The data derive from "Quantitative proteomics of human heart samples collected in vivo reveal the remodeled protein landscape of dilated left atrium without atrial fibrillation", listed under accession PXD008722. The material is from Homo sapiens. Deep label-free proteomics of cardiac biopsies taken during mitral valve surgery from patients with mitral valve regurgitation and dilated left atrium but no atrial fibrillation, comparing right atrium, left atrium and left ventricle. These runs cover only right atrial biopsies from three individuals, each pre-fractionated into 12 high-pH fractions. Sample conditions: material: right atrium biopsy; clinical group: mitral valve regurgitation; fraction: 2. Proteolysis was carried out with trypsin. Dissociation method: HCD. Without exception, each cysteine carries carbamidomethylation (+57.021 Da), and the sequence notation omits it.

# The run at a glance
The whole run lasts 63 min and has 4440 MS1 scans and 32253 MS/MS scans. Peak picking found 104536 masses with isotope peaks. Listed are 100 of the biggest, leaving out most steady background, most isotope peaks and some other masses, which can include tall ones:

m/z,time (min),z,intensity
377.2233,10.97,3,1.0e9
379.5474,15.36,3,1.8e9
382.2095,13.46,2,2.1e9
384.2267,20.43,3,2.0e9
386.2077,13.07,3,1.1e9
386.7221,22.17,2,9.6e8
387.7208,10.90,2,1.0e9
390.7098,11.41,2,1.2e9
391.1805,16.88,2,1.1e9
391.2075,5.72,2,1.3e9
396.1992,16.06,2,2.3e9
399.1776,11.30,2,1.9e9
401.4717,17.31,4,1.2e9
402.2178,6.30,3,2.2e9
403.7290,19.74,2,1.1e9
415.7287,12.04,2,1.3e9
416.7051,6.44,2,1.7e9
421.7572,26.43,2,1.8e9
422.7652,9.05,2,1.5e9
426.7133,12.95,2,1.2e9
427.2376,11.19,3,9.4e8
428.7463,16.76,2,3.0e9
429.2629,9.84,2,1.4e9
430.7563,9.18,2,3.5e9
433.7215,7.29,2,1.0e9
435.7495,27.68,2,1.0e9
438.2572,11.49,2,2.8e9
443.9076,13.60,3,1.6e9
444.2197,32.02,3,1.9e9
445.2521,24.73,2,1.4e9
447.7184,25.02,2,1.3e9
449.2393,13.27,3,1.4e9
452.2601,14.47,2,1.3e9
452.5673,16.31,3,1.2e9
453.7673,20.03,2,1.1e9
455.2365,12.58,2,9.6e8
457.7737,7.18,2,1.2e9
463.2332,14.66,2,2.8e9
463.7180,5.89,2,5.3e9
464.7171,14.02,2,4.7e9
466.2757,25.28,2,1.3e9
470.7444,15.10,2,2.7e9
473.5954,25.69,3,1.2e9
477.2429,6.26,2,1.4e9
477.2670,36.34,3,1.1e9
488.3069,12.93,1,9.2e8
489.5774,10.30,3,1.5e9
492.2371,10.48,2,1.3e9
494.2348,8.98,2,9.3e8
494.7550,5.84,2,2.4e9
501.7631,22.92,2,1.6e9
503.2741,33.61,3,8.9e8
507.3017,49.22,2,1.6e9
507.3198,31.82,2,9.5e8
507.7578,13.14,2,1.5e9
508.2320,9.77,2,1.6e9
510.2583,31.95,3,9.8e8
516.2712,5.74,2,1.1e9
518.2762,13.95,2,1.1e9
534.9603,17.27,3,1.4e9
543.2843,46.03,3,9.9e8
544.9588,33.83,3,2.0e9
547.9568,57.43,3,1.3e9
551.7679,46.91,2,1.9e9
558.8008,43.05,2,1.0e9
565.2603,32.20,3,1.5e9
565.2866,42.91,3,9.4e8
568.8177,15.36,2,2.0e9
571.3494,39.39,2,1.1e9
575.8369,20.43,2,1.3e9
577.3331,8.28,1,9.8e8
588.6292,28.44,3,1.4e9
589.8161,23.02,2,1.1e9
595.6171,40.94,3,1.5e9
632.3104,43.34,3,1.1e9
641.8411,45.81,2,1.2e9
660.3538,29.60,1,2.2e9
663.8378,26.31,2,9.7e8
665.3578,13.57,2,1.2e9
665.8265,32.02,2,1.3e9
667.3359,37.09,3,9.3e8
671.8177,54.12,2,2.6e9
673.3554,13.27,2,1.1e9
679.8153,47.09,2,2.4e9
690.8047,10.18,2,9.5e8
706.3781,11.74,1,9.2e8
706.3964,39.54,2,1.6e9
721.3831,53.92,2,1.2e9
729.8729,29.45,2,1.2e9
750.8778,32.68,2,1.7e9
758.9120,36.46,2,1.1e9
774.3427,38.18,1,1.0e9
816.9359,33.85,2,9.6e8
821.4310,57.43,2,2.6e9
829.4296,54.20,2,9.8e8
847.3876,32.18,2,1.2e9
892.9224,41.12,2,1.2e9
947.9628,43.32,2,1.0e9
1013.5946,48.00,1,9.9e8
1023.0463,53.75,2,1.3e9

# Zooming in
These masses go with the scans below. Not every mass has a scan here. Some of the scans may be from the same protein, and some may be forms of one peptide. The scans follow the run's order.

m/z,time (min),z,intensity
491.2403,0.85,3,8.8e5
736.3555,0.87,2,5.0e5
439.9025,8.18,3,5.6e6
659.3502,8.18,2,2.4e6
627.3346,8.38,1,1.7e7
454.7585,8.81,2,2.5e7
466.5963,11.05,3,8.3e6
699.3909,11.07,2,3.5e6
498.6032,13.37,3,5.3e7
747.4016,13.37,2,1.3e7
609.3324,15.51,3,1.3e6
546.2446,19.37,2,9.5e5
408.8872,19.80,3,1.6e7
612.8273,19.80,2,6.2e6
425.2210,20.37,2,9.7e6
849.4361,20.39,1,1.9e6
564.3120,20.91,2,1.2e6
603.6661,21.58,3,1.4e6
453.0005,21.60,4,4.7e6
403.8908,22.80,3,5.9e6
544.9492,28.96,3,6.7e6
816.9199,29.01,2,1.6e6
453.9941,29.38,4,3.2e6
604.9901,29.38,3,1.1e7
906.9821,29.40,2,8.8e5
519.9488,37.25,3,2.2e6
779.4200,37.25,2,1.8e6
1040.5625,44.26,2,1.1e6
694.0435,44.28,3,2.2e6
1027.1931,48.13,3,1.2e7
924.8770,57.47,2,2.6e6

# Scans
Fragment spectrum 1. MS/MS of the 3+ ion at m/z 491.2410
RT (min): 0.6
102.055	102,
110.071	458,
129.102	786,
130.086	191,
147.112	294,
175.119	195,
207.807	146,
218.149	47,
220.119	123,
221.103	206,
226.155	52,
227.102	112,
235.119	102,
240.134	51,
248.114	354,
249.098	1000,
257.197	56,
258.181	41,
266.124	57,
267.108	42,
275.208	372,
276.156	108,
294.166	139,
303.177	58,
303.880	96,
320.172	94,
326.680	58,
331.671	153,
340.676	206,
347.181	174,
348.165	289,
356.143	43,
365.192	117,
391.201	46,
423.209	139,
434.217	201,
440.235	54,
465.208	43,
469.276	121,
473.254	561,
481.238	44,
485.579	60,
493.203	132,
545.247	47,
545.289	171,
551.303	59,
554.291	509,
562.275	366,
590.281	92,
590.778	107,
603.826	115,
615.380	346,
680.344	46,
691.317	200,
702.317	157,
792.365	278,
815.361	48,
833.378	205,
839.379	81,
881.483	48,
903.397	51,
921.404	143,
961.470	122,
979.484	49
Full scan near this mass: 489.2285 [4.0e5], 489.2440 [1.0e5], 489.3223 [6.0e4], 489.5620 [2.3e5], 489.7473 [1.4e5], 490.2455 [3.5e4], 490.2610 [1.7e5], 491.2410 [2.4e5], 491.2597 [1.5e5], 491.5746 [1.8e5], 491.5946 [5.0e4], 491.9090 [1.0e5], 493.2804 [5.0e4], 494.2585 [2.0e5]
What each peak is: Imm-E = 102.055, Imm-H = 110.071, y1 = 175.119, b4²⁺ = 276.156, b2 = 294.166, y2 = 303.177, b5-H2O²⁺ = 331.671, b5²⁺ = 340.676, b6²⁺ = 391.201, b3 = 423.209, y3 = 434.217, y4-NH3 = 545.247, b4 = 551.303, y4 = 562.275, b5 = 680.344, y5 = 691.317, y6 = 792.365, y7-H2O = 903.397, y7 = 921.404
Peptide: RHEKETEQMQR
Match probability: 99%

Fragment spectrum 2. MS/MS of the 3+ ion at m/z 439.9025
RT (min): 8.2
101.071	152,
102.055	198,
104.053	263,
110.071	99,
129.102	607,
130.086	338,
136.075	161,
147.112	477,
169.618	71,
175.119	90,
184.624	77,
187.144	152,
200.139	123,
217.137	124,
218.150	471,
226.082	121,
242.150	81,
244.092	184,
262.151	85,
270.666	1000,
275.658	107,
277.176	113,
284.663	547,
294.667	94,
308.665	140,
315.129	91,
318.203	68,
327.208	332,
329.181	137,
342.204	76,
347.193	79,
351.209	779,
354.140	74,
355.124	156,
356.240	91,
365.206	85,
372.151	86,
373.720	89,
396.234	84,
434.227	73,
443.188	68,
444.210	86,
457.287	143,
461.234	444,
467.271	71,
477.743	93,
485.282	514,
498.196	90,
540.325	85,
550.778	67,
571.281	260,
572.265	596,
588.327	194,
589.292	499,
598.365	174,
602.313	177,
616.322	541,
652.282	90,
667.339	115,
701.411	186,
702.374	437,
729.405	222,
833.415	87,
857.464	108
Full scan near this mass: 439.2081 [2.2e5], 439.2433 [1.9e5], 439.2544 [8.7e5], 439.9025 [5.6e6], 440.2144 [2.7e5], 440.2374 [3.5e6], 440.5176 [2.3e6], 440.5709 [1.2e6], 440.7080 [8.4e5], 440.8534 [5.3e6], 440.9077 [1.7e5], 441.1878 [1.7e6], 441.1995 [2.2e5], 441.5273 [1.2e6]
What each peak is: Imm-Q = 101.071, Imm-E = 102.055, Imm-M = 104.053, y1-H2O = 129.102, y1-NH3 = 130.086, y1 = 147.112, b3-H2O²⁺ = 169.618, y2-H2O = 200.139, y2 = 218.150, internal-NE-H2O = 226.082, internal-LQ = 242.150, internal-NE = 244.092, b5²⁺ = 308.665, internal-NEA = 315.129, y3-H2O = 329.181, y3 = 347.193, internal-QNE-H2O = 354.140, b3 = 356.240, b6²⁺ = 365.206, internal-QNE = 372.151, p-NH3³⁺ = 434.227, internal-QNEA = 443.188, y4-NH3 = 444.210, a4 = 457.287, y4 = 461.234, b4-H2O = 467.271, b8-NH3²⁺ = 477.743, b4 = 485.282, b9²⁺ = 550.778, y5-H2O = 571.281, y5-NH3 = 572.265, a5 = 588.327, y5 = 589.292, b5 = 616.322, a6 = 701.411, y6 = 702.374, b6 = 729.405, y7 = 833.415, b7 = 857.464
Peptide: RKAEMLQNEAK
Match probability: 99%

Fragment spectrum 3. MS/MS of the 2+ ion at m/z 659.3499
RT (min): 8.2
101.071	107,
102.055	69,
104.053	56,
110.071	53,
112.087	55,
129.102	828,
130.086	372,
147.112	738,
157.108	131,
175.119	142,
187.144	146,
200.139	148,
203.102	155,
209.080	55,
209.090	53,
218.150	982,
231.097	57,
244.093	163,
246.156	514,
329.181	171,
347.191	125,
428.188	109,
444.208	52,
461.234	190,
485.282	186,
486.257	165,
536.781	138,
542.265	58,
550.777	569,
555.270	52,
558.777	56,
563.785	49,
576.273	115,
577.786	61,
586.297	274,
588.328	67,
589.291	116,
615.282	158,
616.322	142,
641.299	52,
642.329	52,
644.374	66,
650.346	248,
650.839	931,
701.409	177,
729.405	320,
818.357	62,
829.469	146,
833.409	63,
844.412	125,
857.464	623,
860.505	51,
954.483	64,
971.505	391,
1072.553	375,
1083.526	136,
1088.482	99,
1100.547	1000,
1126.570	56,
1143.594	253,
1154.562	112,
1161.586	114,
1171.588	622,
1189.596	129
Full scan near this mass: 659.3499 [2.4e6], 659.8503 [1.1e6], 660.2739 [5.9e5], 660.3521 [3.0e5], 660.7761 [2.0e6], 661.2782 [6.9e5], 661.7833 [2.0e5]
Same neutral mass as scan 2, at another charge and at about the same time. Recurring here: that scan's b7, b9²⁺, y1, y2, y3, y4, y5 and y7.
What each peak is: Imm-Q = 101.071, Imm-E = 102.055, Imm-M = 104.053, Imm-R-NH3 = 112.087, y1-H2O = 129.102, y1-NH3 = 130.086, y1 = 147.112, y2-H2O = 200.139, y2 = 218.150, internal-NE = 244.093, y3-H2O = 329.181, y3 = 347.191, y4-NH3 = 444.208, y4 = 461.234, b4 = 485.282, b8²⁺ = 486.257, b9-NH3²⁺ = 542.265, b9²⁺ = 550.777, b10-NH3²⁺ = 577.786, b10²⁺ = 586.297, a5 = 588.328, y5 = 589.291, b5 = 616.322, p-H2O²⁺ = 650.346, p-NH3²⁺ = 650.839, a6 = 701.409, b6 = 729.405, a7 = 829.469, y7 = 833.409, b7 = 857.464, b8-NH3 = 954.483, b8 = 971.505, a9 = 1072.553, b9-NH3 = 1083.526, b9 = 1100.547, a10 = 1143.594, b10-NH3 = 1154.562, y10 = 1161.586, b10 = 1171.588
Peptide: RKAEMLQNEAK
Match probability: 99%

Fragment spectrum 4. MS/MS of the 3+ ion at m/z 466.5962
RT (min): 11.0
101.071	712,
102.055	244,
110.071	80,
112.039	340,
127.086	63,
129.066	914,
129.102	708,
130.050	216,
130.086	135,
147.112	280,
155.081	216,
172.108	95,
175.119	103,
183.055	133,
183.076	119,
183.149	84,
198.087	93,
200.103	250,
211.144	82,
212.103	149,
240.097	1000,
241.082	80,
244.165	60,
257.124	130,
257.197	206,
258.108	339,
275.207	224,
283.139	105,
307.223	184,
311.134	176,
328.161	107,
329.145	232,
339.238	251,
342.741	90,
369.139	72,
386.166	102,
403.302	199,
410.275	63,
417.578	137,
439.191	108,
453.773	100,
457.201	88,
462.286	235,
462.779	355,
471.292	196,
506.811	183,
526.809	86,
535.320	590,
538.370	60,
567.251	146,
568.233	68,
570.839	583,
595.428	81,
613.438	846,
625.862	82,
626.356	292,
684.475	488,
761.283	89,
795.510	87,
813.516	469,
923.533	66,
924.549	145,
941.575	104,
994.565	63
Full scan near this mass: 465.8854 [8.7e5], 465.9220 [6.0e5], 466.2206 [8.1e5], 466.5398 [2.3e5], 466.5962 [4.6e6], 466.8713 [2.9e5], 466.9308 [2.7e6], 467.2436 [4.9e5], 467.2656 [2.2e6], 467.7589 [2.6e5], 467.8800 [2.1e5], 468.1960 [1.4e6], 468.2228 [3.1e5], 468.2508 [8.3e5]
What each peak is: Imm-Q = 101.071, a1 = 102.055, internal-AG = 129.066, y1-H2O = 129.102, b1 = 130.050, y1-NH3 = 130.086, y1 = 147.112, internal-QA-CO = 172.108, internal-PI-CO = 183.149, internal-QA = 200.103, internal-PI = 211.144, b2-H2O = 240.097, b2-NH3 = 241.082, internal-QAG = 257.124, y2-H2O = 257.197, b2 = 258.108, y2 = 275.207, y5²⁺ = 307.223, b3-H2O = 311.134, internal-QAGA = 328.161, b3 = 329.145, internal-PIK = 339.238, y6²⁺ = 342.741, b4-NH3 = 369.139, b4 = 386.166, y3 = 403.302, internal-APIK = 410.275, b5-H2O = 439.191, b5 = 457.201, y8-H2O²⁺ = 462.286, y8-NH3²⁺ = 462.779, y8²⁺ = 471.292, y9²⁺ = 506.811, y10-NH3²⁺ = 526.809, y10²⁺ = 535.320, b6-H2O = 567.251, b6-NH3 = 568.233, y11²⁺ = 570.839, y5 = 613.438, y12-H2O²⁺ = 625.862, y12-NH3²⁺ = 626.356, y6 = 684.475, y7-H2O = 795.510, y7 = 813.516, y8-NH3 = 924.549, y8 = 941.575
Peptide: [Acetyl]-SQAGAQEAPIKKK
Match probability: 99%

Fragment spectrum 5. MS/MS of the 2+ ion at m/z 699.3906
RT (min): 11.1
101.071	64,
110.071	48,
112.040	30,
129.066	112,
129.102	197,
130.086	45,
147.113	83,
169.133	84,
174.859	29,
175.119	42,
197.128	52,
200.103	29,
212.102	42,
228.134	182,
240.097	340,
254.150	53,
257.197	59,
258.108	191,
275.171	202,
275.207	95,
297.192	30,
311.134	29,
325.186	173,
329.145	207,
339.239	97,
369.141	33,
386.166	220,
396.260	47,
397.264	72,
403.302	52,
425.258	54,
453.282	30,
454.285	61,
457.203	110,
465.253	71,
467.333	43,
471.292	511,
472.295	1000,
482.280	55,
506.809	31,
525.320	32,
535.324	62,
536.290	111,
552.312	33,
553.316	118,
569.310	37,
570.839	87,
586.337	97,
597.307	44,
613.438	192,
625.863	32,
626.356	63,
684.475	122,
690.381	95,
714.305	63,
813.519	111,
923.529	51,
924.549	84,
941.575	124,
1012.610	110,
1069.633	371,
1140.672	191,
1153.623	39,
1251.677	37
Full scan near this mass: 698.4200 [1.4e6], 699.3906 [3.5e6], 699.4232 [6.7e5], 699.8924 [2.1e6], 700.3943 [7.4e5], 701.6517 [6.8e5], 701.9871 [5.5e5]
The same neutral mass as scan 4, in a different charge state and at about the same time. Recurring here: scan 4's y5, y6, y7, y8, y8²⁺, y9²⁺, y10²⁺ and y11²⁺.
What each peak is: Imm-Q = 101.071, internal-AG = 129.066, y1-H2O = 129.102, y1-NH3 = 130.086, y1 = 147.113, internal-QA = 200.103, b2-H2O = 240.097, y2-H2O = 257.197, b2 = 258.108, y2 = 275.207, b3-H2O = 311.134, b3 = 329.145, internal-PIK = 339.239, b4-NH3 = 369.141, b4 = 386.166, y3 = 403.302, b5 = 457.203, internal-PIKK = 467.333, y8²⁺ = 471.292, y9²⁺ = 506.809, y10²⁺ = 535.324, y11²⁺ = 570.839, y5 = 613.438, y12-H2O²⁺ = 625.863, y12-NH3²⁺ = 626.356, y6 = 684.475, p-H2O²⁺ = 690.381, b7 = 714.305, y7 = 813.519, y8-NH3 = 924.549, y8 = 941.575, y9 = 1012.610, y10 = 1069.633, y11 = 1140.672, b12 = 1251.677
Peptide: [Acetyl]-SQAGAQEAPIKKK
Match probability: 99%

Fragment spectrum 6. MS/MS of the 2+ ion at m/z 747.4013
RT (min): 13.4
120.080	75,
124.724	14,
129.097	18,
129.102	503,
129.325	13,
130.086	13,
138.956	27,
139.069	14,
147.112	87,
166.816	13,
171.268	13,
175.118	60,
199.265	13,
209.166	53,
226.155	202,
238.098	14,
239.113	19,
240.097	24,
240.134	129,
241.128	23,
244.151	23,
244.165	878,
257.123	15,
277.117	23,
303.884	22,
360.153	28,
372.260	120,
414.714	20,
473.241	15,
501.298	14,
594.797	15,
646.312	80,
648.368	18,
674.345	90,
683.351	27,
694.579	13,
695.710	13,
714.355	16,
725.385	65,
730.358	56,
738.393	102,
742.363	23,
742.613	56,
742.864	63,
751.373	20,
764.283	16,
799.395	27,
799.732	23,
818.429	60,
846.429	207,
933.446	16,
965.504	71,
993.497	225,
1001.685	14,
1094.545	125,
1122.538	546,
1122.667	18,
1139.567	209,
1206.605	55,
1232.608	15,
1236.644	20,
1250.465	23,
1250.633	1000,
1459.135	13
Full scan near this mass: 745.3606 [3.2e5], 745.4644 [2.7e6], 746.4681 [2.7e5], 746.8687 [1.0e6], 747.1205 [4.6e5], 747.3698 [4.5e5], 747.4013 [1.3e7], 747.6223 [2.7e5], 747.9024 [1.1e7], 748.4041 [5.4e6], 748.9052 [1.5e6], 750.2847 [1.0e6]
What each peak is: Imm-F = 120.080, y1-H2O = 129.102, y1-NH3 = 130.086, y1 = 147.112, y2-H2O = 226.155, b2-NH3 = 241.128, y2 = 244.165, internal-FE = 277.117, y3 = 372.260, b8-H2O²⁺ = 414.714, y4 = 501.298, b6 = 646.312, y5 = 648.368, b12²⁺ = 674.345, p-H2O²⁺ = 738.393, a8 = 818.429, b8 = 846.429, a9 = 965.504, b9 = 993.497, a10 = 1094.545, b10 = 1122.538, y11 = 1236.644, b11 = 1250.633
Peptide: TRTGTETVFEKPK
Match probability: 99%

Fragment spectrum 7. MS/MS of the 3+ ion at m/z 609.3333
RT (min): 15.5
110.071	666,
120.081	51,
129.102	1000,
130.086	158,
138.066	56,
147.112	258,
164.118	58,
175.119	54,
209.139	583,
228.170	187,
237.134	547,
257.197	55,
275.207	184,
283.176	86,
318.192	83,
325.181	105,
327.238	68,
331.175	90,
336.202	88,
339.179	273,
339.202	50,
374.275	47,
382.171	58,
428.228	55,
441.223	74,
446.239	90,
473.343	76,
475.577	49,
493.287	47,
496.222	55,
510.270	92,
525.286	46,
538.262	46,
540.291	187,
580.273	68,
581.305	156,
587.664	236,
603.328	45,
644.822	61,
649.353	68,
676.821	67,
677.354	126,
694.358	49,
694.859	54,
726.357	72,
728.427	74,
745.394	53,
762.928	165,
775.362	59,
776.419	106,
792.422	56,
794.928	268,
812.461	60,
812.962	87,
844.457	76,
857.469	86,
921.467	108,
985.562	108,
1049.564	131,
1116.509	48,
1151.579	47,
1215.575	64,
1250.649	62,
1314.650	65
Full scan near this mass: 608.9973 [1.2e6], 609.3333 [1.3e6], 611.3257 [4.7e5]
What each peak is: Imm-H = 110.071, Imm-F = 120.081, y1-H2O = 129.102, y1-NH3 = 130.086, y1 = 147.112, a2 = 209.139, internal-VK = 228.170, b2 = 237.134, y2-H2O = 257.197, y2 = 275.207, b3-H2O = 318.192, internal-VVK = 327.238, b3 = 336.202, b6²⁺ = 339.179, y3 = 374.275, internal-VFGH = 441.223, y4 = 473.343, y9-CH4SO²⁺ = 493.287, y9²⁺ = 525.286, b5 = 540.291, p-CH4SO³⁺ = 587.664, a6 = 649.353, b12²⁺ = 676.821, b6 = 677.354, b13²⁺ = 726.357, y7-CH4SO = 728.427, y13²⁺ = 745.394, y14-CH4SO²⁺ = 762.928, b7 = 776.419, y7 = 792.422, y14²⁺ = 794.928, y15-CH4SO²⁺ = 812.461, y15-CH4SO²⁺ isotope = 812.962, y15²⁺ = 844.457, y8-CH4SO = 857.469, y8 = 921.467, y9-CH4SO = 985.562, y9 = 1049.564
Peptide: HVVFGHVKEGM[Oxidation]DVVKK isolated at M+1
Match probability: 99%

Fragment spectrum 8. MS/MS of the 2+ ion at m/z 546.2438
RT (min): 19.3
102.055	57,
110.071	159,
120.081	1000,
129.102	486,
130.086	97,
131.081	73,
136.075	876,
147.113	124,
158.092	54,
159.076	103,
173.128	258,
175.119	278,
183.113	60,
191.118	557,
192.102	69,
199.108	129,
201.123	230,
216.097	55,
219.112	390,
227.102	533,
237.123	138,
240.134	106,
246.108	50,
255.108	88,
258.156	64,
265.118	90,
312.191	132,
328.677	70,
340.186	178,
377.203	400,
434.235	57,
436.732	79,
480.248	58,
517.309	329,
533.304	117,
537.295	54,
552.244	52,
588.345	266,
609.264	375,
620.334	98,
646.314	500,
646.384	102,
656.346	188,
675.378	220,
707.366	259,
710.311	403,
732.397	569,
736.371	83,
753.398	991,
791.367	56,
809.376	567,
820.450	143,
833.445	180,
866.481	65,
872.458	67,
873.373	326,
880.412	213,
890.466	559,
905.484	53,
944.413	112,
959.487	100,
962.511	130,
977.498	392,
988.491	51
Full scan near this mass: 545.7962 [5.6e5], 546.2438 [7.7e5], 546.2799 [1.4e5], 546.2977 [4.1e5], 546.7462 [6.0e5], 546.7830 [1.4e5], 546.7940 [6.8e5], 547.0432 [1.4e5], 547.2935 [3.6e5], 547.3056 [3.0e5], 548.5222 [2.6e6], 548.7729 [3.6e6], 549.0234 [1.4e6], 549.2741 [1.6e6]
What each peak is: Imm-E = 102.055, Imm-F = 120.081, Imm-Y = 136.075, y1-NH3 = 158.092, y1 = 175.119, a2 = 191.118, b2 = 219.112, y2-CH4SO = 258.156, y4 = 552.244, y5 = 609.264, y6-CH4SO = 646.314, y6 = 710.311, y7-CH4SO = 809.376, y7 = 873.373, y8-CH4SO = 880.412, y8 = 944.413
Peptide: FAYTGTEM[Oxidation]R
Match probability: 99%
Looks chimeric with: LSGTGSAGATIR [z=2] - b2 = 201.123, y5 = 517.309, y6 = 588.345, y7 = 675.378, y8 = 732.397, y9 = 833.445, y10 = 890.466, y11 = 977.498

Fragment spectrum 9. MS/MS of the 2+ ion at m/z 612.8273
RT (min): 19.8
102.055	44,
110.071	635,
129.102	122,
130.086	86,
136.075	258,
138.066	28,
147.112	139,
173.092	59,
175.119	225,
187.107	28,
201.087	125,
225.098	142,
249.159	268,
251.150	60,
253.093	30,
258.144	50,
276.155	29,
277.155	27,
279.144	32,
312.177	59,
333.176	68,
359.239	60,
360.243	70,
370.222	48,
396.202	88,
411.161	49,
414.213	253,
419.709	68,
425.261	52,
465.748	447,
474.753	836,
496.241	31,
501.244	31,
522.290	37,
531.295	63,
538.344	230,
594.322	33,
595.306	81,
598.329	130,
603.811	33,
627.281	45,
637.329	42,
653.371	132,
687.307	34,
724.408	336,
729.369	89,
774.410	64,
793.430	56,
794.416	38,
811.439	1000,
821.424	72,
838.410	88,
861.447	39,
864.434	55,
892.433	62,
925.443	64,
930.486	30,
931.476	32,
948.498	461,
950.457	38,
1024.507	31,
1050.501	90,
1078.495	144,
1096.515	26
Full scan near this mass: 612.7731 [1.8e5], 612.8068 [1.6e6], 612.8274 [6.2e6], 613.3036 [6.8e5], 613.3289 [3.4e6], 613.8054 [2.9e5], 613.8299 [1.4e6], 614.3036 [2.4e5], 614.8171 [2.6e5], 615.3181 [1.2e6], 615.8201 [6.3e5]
What each peak is: Imm-H = 110.071, Imm-Y = 136.075, y1 = 175.119, internal-HS = 225.098, a2 = 249.159, internal-IH = 251.150, b2 = 277.155, y2 = 312.177, b3-H2O = 396.202, internal-HSAD = 411.161, b3 = 414.213, y3 = 425.261, y8-H2O²⁺ = 465.748, y8²⁺ = 474.753, b4 = 501.244, y9-H2O²⁺ = 522.290, y9²⁺ = 531.295, y4 = 538.344, y5 = 653.371, b6 = 687.307, y6 = 724.408, y7-H2O = 793.430, y7-NH3 = 794.416, y7 = 811.439, y8-H2O = 930.486, y8-NH3 = 931.476, y8 = 948.498
Peptide: YIHSADIIHR
Match probability: 99%
Looks chimeric with: AEVSPM[Oxidation]YGVQK [z=2] - y1 = 147.112, b2 = 201.087, y5 = 594.322, y7 = 838.410, y8 = 925.443, y9 = 1024.507

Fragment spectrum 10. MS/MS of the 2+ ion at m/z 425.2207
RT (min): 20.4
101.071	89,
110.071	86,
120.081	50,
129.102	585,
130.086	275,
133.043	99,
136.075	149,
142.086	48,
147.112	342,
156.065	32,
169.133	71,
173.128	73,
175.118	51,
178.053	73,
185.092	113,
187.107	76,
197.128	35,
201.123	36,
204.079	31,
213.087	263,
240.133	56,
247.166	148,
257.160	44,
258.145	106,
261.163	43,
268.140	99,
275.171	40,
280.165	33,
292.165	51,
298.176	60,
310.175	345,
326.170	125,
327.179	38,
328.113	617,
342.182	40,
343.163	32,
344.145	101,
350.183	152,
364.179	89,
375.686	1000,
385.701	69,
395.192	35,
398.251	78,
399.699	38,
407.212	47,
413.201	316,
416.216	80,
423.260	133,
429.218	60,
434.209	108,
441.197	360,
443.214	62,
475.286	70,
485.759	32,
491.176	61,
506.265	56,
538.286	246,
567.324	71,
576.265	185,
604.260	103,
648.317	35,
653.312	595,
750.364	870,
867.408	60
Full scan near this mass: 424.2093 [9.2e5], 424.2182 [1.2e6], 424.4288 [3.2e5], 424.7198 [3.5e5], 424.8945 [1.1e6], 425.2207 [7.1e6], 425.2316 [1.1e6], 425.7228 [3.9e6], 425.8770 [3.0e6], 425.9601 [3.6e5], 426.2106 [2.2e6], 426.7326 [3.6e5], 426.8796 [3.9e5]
What each peak is: y1-H2O = 129.102, y1-NH3 = 130.086, Imm-Y = 136.075, y1 = 147.112, a2 = 169.133, internal-PD-CO = 185.092, b2 = 197.128, internal-PD = 213.087, y2-H2O = 292.165, y2 = 310.175, internal-PDD = 328.113, internal-DDI = 344.145, y6²⁺ = 375.686, p-H2O²⁺ = 416.216, y3 = 423.260, internal-PDDI = 441.197, y4 = 538.286, internal-PDDIY = 604.260, y5 = 653.312, y6 = 750.364
Peptide: VPDDIYK
Match probability: 99%

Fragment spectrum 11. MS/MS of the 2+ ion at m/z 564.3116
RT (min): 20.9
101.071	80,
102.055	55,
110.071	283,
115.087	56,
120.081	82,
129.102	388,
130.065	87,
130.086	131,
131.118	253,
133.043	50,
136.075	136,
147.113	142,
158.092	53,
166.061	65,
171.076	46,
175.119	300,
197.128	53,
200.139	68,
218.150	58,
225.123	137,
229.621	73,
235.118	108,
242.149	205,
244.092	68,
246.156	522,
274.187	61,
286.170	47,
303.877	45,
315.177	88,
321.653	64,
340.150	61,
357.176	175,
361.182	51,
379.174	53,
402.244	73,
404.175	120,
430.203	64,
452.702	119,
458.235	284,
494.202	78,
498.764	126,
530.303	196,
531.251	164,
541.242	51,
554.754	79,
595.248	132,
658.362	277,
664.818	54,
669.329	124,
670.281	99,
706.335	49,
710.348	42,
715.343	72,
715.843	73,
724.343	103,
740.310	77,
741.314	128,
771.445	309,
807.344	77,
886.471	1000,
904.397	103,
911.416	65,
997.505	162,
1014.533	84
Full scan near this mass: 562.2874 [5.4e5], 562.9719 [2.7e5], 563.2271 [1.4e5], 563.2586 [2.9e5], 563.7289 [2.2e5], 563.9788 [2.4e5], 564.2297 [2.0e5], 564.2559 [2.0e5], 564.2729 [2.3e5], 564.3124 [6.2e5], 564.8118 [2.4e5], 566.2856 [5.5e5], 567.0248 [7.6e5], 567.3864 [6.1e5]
What each peak is: Imm-Q = 101.071, y1-NH3 = 158.092, y1 = 175.119, b2-NH3 = 225.123, b2 = 242.149, y2 = 274.187, b3-NH3 = 340.150, b3 = 357.176, y3 = 402.244, y8-H2O²⁺ = 498.764, y4 = 530.303, y5 = 658.362, y6 = 771.445, y7 = 886.471, y8-NH3 = 997.505, y8 = 1014.533
Peptide: LQDLQQQVR
Match probability: 99%

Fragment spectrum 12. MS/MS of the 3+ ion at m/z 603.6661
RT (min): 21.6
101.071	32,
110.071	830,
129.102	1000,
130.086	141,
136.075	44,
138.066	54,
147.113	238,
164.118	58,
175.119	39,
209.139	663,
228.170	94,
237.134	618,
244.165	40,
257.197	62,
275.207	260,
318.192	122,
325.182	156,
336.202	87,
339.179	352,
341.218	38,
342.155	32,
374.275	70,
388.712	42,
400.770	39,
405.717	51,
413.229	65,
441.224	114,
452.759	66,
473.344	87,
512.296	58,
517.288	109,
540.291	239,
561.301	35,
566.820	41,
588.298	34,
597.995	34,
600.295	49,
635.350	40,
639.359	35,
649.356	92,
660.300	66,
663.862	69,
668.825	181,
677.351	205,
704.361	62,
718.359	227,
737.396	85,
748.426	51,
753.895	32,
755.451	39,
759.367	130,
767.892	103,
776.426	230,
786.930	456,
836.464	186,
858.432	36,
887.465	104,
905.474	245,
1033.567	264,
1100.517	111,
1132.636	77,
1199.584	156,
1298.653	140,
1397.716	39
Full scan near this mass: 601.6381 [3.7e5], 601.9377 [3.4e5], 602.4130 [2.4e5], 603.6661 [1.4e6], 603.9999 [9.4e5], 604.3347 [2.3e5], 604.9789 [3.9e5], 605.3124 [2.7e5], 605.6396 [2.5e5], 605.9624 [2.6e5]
What each peak is: Imm-H = 110.071, y1-H2O = 129.102, y1-NH3 = 130.086, y1 = 147.113, a2 = 209.139, internal-VK = 228.170, b2 = 237.134, y2-H2O = 257.197, y2 = 275.207, b3-H2O = 318.192, b3 = 336.202, b6²⁺ = 339.179, internal-FGH = 342.155, y3 = 374.275, b7²⁺ = 388.712, internal-VFGH = 441.224, b8²⁺ = 452.759, y4 = 473.344, a5 = 512.296, b5 = 540.291, y10²⁺ = 566.820, p-NH3³⁺ = 597.995, y11²⁺ = 635.350, a6 = 649.356, y12²⁺ = 663.862, b12²⁺ = 668.825, b6 = 677.351, b13²⁺ = 718.359, y13²⁺ = 737.396, b14²⁺ = 767.892, y14²⁺ = 786.930, y15²⁺ = 836.464, y8-H2O = 887.465, y8 = 905.474, y10 = 1132.636
Peptide: HVVFGHVKEGMDVVKK
Match probability: 99%

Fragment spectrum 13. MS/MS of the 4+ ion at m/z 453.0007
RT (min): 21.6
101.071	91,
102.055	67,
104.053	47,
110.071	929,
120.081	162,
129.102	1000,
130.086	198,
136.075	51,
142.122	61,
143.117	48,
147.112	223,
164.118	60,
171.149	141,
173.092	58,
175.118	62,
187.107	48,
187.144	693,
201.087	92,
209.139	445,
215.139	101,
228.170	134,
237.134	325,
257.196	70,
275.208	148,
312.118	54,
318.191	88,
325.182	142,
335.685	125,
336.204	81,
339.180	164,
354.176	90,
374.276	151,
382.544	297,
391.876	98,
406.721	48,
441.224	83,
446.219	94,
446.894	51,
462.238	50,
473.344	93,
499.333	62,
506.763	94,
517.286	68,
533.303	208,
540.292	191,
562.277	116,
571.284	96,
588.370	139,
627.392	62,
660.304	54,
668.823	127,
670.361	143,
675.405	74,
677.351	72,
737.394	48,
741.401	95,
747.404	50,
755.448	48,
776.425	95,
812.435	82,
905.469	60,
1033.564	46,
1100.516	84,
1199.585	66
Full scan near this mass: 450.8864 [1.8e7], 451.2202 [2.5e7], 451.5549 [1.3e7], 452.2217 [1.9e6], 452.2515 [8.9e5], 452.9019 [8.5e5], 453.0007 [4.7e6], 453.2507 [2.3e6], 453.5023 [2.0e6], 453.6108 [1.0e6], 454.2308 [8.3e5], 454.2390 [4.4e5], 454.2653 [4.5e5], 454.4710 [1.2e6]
The same neutral mass as scan 12, in a different charge state and at about the same time. Shared peaks include scan 12's b6²⁺, b12²⁺, y1, y2, y3, y4, y8 and y13²⁺.
What each peak is: Imm-E = 102.055, Imm-M = 104.053, Imm-H = 110.071, Imm-F = 120.081, y1-H2O = 129.102, y1-NH3 = 130.086, y1 = 147.112, a2 = 209.139, internal-VK = 228.170, b2 = 237.134, y2-H2O = 257.196, y2 = 275.208, b3-H2O = 318.191, b3 = 336.204, b6²⁺ = 339.180, y3 = 374.276, internal-VFGH = 441.224, b12³⁺ = 446.219, y4 = 473.344, b9²⁺ = 517.286, b5 = 540.292, y5 = 588.370, b12²⁺ = 668.823, b6 = 677.351, y13²⁺ = 737.394, b7 = 776.425, y8 = 905.469, b9 = 1033.564
Peptide: HVVFGHVKEGMDVVKK
Match probability: 99%
Looks chimeric with: TIEAEAAHGTVTR [z=3] - y1 = 175.118, b2 = 215.139, y5 = 533.303, y6 = 670.361, y7 = 741.401, y8 = 812.435

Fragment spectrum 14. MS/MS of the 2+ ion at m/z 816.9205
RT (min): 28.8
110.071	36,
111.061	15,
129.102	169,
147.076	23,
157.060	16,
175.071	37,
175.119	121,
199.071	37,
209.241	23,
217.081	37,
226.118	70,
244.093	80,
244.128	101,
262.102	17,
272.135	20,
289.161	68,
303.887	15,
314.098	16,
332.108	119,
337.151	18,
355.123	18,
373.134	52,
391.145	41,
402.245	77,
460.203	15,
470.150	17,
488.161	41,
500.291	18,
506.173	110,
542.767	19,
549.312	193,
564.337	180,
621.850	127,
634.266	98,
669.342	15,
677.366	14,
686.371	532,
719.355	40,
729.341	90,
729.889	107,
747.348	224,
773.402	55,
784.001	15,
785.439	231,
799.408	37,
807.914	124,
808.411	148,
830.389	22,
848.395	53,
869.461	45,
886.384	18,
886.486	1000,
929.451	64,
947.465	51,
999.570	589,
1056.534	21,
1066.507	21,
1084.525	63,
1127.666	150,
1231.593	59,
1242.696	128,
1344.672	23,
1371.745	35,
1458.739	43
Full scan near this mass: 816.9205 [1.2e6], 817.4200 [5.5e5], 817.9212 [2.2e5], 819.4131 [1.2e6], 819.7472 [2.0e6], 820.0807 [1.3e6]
What each peak is: Imm-H = 110.071, a2 = 147.076, b2-H2O = 157.060, b2 = 175.071, y1 = 175.119, internal-SE-H2O = 199.071, internal-SE = 217.081, b3-H2O = 244.093, internal-DK = 244.128, b3 = 262.102, y2-NH3 = 272.135, y2 = 289.161, internal-SED-H2O = 314.098, internal-SED = 332.108, b4-H2O = 373.134, b4 = 391.145, y3 = 402.245, internal-SEDK = 460.203, b5-H2O = 488.161, y8²⁺ = 500.291, b5 = 506.173, b10²⁺ = 542.767, y4 = 549.312, y9²⁺ = 564.337, y10²⁺ = 621.850, b6 = 634.266, y5-NH3 = 669.342, y11-H2O²⁺ = 677.366, y5 = 686.371, a7 = 719.355, b7-H2O = 729.341, y12²⁺ = 729.889, b7 = 747.348, y13²⁺ = 773.402, y6 = 785.439, p-H2O²⁺ = 807.914, p-NH3²⁺ = 808.411, b8-H2O = 830.389, b8 = 848.395, y7-NH3 = 869.461, y7 = 886.486, b9-H2O = 929.451, b9 = 947.465, y8 = 999.570, a10 = 1056.534, b10-H2O = 1066.507, b10 = 1084.525, y9 = 1127.666, b11 = 1231.593, y10 = 1242.696, b12 = 1344.672, y11 = 1371.745
Peptide: SSSEDKITVHFINR
Match probability: 99%

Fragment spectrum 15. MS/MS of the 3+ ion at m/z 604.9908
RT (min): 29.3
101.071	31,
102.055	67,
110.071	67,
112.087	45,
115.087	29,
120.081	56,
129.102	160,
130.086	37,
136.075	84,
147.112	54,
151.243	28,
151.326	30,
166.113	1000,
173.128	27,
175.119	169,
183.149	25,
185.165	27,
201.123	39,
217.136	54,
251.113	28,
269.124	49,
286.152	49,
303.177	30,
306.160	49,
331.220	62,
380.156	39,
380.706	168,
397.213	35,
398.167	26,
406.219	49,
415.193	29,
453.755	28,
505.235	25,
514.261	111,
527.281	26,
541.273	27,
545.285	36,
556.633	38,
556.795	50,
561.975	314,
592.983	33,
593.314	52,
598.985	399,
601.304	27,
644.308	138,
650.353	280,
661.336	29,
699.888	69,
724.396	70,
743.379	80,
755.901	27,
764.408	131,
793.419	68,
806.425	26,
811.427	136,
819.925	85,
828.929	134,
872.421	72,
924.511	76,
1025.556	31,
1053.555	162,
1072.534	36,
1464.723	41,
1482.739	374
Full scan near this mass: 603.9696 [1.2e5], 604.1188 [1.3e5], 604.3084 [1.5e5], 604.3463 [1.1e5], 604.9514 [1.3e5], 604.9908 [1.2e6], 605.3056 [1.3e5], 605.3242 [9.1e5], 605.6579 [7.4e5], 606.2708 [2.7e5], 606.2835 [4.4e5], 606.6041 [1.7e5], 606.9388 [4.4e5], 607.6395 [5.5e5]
What each peak is: Imm-Q = 101.071, a1 = 102.055, Imm-R-NH3 = 112.087, y2²⁺ = 166.113, internal-IS-CO = 173.128, y1 = 175.119, internal-IS = 201.123, b2-NH3 = 269.124, b2 = 286.152, b5²⁺ = 306.160, y2 = 331.220, y6²⁺ = 380.706, b7-H2O²⁺ = 397.213, b3-NH3 = 398.167, b7²⁺ = 406.219, b3 = 415.193, b8-H2O²⁺ = 453.755, b4 = 514.261, b9²⁺ = 527.281, y9²⁺ = 545.285, y14³⁺ = 561.975, p-H2O³⁺ = 598.985, y5-NH3 = 644.308, y11²⁺ = 650.353, y5 = 661.336, y12²⁺ = 699.888, b6 = 724.396, y6-NH3 = 743.379, y13-NH3²⁺ = 755.901, y13²⁺ = 764.408, b7-H2O = 793.419, b7 = 811.427, b14²⁺ = 819.925, y7-NH3 = 872.421, b8 = 924.511, a9 = 1025.556, b9 = 1053.555, y9-NH3 = 1072.534, b13-H2O = 1464.723, b13 = 1482.739
Peptide: EREVPISLEVSQDRR
Match probability: 99%

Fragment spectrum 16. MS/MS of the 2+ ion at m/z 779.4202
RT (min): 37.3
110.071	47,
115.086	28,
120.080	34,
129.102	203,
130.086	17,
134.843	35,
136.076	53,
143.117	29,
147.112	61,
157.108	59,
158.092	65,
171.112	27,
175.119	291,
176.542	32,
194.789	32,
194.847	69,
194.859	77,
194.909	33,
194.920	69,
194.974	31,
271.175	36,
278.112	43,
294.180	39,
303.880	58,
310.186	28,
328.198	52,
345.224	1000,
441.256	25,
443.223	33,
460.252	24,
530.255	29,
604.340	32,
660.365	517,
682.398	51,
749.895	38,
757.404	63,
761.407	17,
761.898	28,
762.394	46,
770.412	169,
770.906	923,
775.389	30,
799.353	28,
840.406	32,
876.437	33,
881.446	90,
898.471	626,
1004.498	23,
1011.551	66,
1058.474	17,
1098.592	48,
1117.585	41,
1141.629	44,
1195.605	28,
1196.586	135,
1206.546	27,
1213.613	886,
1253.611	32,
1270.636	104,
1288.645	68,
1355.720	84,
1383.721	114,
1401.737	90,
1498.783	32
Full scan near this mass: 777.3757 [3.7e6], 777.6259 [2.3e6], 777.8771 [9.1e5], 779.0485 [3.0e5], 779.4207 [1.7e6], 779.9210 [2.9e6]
What each peak is: internal-IG-CO = 143.117, y1-H2O = 157.108, y1-NH3 = 158.092, internal-IG = 171.112, y1 = 175.119, y2-NH3 = 271.175, b3-NH3 = 310.186, y3-NH3 = 328.198, y3 = 345.224, b4 = 441.256, y4-NH3 = 443.223, y4 = 460.252, y5-NH3 = 530.255, y6 = 660.365, b6 = 682.398, p-H2O²⁺ = 770.412, p-NH3²⁺ = 770.906, y7 = 775.389, y8 = 876.437, b8-NH3 = 881.446, b8 = 898.471, y9 = 1004.498, b9 = 1011.551, b10 = 1098.592, y10 = 1117.585, b11-H2O = 1195.605, b11-NH3 = 1196.586, b11 = 1213.613, b12-NH3 = 1253.611, b12 = 1270.636, y12 = 1288.645, a13 = 1355.720, b13 = 1383.721, y13 = 1401.737
Peptide: RIGNLQTDLSDGLR
Match probability: 99%

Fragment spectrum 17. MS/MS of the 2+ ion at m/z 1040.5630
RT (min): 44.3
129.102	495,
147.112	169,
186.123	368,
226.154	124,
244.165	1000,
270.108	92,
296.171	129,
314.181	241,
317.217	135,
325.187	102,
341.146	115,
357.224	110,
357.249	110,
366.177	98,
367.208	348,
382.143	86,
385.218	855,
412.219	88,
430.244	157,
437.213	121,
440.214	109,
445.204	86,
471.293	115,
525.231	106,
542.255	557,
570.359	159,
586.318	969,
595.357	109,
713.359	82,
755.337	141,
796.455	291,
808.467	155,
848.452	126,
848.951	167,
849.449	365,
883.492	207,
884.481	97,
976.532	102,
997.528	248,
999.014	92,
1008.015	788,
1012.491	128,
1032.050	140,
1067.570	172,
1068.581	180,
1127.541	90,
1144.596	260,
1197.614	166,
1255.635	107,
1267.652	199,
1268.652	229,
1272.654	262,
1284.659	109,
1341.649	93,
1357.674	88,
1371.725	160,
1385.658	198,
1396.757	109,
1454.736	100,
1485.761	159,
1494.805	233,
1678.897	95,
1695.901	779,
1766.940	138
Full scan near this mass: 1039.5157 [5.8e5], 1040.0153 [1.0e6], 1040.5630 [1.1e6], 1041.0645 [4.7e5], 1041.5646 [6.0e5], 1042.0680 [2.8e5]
What each peak is: y1-H2O = 129.102, y1 = 147.112, internal-GK = 186.123, internal-PGD = 270.108, b4-H2O = 296.171, b4 = 314.181, y3 = 317.217, internal-PLN = 325.187, internal-PGDA = 341.146, a5 = 357.224, b5-H2O = 367.208, b5 = 385.218, internal-NSPL = 412.219, internal-PGDAV = 440.214, y6 = 586.318, b7 = 595.357, y8 = 796.455, b9 = 808.467, y16²⁺ = 848.452, y16²⁺ isotope = 848.951, y9 = 883.492, y19²⁺ = 976.532, y10 = 997.528, p-NH3²⁺ = 1032.050, y11 = 1144.596, y12-NH3 = 1255.635, y12 = 1272.654, b13 = 1284.659, y13 = 1371.725, y14 = 1485.761, b15 = 1494.805, y16 = 1695.901, y17 = 1766.940
Peptide: GAGKAPLNVQFNSPLPGDAVK
Match probability: 99%
Looks chimeric with: FSM[Oxidation]PGFKAEGPEVDVNLPK [z=2] - y2 = 244.165, y3 = 357.249, b3 = 382.143, y4 = 471.293, y5 = 570.359, y10 = 1067.570, y12 = 1267.652

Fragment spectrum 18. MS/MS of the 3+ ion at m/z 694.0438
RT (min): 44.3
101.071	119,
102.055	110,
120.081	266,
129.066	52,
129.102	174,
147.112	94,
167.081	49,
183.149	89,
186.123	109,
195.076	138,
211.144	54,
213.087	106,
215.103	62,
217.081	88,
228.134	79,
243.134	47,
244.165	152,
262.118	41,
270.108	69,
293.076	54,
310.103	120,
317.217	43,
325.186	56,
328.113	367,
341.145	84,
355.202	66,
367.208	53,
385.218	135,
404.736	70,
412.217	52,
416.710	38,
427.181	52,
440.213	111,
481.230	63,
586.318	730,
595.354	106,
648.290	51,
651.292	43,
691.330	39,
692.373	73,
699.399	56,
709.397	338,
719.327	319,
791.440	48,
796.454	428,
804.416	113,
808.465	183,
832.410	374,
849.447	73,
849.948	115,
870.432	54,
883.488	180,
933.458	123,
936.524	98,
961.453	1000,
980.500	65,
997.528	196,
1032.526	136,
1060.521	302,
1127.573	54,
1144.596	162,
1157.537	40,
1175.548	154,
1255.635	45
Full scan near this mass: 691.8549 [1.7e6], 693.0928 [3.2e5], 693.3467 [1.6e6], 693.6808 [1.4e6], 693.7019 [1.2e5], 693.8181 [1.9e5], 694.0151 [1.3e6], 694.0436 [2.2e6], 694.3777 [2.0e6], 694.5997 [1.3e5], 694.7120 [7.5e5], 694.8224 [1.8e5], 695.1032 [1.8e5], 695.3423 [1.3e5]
The same neutral mass as scan 17, at another charge and at about the same time. Recurring here: scan 17's b9, y1, y3, y6, y8, y9, y10 and y11.
What each peak is: a2 = 101.071, Imm-F = 120.081, b2 = 129.066, y1-H2O = 129.102, y1 = 147.112, internal-PL-CO = 183.149, internal-GK = 186.123, internal-PL = 211.144, internal-LN = 228.134, internal-FN = 262.118, internal-PGD = 270.108, y3 = 317.217, internal-PLN = 325.186, internal-PGDA = 341.145, b8²⁺ = 355.202, b5-H2O = 367.208, b5 = 385.218, b9²⁺ = 404.736, internal-NSPL = 412.217, internal-PGDAV = 440.213, y6 = 586.318, b7 = 595.354, b8-NH3 = 692.373, y7 = 699.399, b8 = 709.397, b9-NH3 = 791.440, y8 = 796.454, b9 = 808.465, y9 = 883.488, b10 = 936.524, y10-NH3 = 980.500, y10 = 997.528, y11-NH3 = 1127.573, y11 = 1144.596, y12-NH3 = 1255.635
Peptide: GAGKAPLNVQFNSPLPGDAVK
Match probability: 99%

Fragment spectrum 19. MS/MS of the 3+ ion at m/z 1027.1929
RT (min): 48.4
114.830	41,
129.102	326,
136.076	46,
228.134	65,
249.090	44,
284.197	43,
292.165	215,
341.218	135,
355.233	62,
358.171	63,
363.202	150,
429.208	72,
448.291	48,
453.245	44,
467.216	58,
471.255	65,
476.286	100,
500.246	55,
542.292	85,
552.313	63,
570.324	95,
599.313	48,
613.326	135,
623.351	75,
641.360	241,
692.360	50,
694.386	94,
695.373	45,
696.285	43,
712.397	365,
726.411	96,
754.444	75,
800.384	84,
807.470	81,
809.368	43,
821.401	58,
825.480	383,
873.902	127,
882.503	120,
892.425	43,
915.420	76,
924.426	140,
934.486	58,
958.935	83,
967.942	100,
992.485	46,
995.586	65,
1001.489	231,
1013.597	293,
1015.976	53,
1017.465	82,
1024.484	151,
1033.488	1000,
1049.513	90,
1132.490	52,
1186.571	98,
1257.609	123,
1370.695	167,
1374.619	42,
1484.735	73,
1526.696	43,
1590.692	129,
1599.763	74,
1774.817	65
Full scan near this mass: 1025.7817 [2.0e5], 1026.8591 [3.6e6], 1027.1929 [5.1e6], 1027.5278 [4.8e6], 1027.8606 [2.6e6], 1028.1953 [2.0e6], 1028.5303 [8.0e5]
What each peak is: b4 = 358.171, b5-H2O = 453.245, b5 = 471.255, y9²⁺ = 599.313, y5 = 692.360, y6 = 821.401, b22²⁺ = 1257.609, b13-NH3 = 1370.695, b14-H2O = 1484.735
Peptide: TNAALGFAQM[Oxidation]LPRDQHLFTKEQLFER isolated at M+2
Match probability: 55%

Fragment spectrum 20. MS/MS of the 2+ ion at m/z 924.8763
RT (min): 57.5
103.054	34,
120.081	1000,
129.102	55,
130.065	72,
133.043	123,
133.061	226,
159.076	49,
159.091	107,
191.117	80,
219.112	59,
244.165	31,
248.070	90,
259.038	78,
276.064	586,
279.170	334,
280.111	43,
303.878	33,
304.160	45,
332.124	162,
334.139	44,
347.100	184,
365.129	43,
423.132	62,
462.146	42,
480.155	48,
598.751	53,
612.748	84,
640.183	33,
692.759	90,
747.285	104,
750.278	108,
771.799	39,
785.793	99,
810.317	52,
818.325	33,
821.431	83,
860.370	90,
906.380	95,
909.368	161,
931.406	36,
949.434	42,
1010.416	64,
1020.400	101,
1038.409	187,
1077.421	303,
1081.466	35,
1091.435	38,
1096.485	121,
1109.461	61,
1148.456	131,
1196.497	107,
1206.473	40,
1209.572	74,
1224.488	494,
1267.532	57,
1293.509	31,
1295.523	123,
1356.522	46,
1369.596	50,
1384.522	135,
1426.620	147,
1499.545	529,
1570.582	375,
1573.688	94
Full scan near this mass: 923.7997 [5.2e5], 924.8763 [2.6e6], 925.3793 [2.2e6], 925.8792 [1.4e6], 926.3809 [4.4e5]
What each peak is: Imm-F = 120.081, Imm-C(cam) = 133.043, Imm-W = 159.091, internal-AF-CO = 191.117, internal-AF = 219.112, a2 = 248.070, b2 = 276.064, y2 = 279.170, internal-DAF = 334.139, internal-CDA = 347.100, internal-CFG = 365.129, b3 = 423.132, b4-H2O = 462.146, b4 = 480.155, b9²⁺ = 612.748, b5 = 640.183, b10²⁺ = 692.759, b11²⁺ = 750.278, b12²⁺ = 785.793, b7 = 909.368, a8 = 1010.416, b8-H2O = 1020.400, b8 = 1038.409, y8 = 1096.485, a9 = 1196.497, b9-H2O = 1206.473, y9 = 1209.572, b9 = 1224.488, a10 = 1356.522, y10 = 1369.596, b10 = 1384.522, y11 = 1426.620, b11 = 1499.545, b12 = 1570.582, y12 = 1573.688
Peptide: DCFGCLREWCDAFL
Match probability: 99%

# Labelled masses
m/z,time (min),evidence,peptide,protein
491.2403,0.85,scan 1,RHEKETEQMQR,SLK
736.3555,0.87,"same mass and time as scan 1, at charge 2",RHEKETEQMQR,SLK
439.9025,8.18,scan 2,RKAEMLQNEAK,LAMB1
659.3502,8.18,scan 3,RKAEMLQNEAK,LAMB1
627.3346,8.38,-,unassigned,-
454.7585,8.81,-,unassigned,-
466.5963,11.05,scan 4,[Acetyl]-SQAGAQEAPIKKK,MUSTN1
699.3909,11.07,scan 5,[Acetyl]-SQAGAQEAPIKKK,MUSTN1
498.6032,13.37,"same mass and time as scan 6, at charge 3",TRTGTETVFEKPK,MUSTN1
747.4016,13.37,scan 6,TRTGTETVFEKPK,MUSTN1
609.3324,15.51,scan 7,HVVFGHVKEGM[Oxidation]DVVKK isolated at M+1,PPIF
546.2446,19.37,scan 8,FAYTGTEM[Oxidation]R,BRCC3
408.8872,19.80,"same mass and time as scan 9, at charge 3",YIHSADIIHR,MAPK14
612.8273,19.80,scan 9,YIHSADIIHR,MAPK14
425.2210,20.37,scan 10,VPDDIYK,PSMD2
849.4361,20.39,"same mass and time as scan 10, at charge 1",VPDDIYK,PSMD2
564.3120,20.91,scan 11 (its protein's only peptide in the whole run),LQDLQQQVR,SMYD4 (rests on one peptide)
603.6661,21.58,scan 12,HVVFGHVKEGMDVVKK,PPIF
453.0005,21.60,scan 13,HVVFGHVKEGMDVVKK,PPIF
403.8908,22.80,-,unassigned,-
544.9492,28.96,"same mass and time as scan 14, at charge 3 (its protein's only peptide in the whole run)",SSSEDKITVHFINR,FDX1 (rests on one peptide)
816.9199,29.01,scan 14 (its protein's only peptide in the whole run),SSSEDKITVHFINR,FDX1 (rests on one peptide)
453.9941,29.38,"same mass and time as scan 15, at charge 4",EREVPISLEVSQDRR,SYNM
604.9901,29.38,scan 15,EREVPISLEVSQDRR,SYNM
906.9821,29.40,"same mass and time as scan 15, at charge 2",EREVPISLEVSQDRR,SYNM
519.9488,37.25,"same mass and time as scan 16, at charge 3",RIGNLQTDLSDGLR,FLNB
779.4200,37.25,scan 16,RIGNLQTDLSDGLR,FLNB
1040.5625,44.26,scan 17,GAGKAPLNVQFNSPLPGDAVK,FLNB
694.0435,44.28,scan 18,GAGKAPLNVQFNSPLPGDAVK,FLNB
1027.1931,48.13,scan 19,TNAALGFAQM[Oxidation]LPRDQHLFTKEQLFER isolated at M+2 (uncertain),"SPG7, if the peptide is right"
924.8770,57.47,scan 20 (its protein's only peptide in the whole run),DCFGCLREWCDAFL,BANF1 (rests on one peptide)

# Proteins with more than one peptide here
- Scans 4, 5 and 6: 2 peptides of Musculoskeletal embryonic nuclear protein 1 (MUSTN1, Q8IVN3). These scans cover residues 2-14 and 61-73 of its 82 residues.
- Scans 16, 17 and 18: 2 peptides of Filamin-B (FLNB, O75369). These scans cover residues 36-49 and 874-894 of its 2602 residues.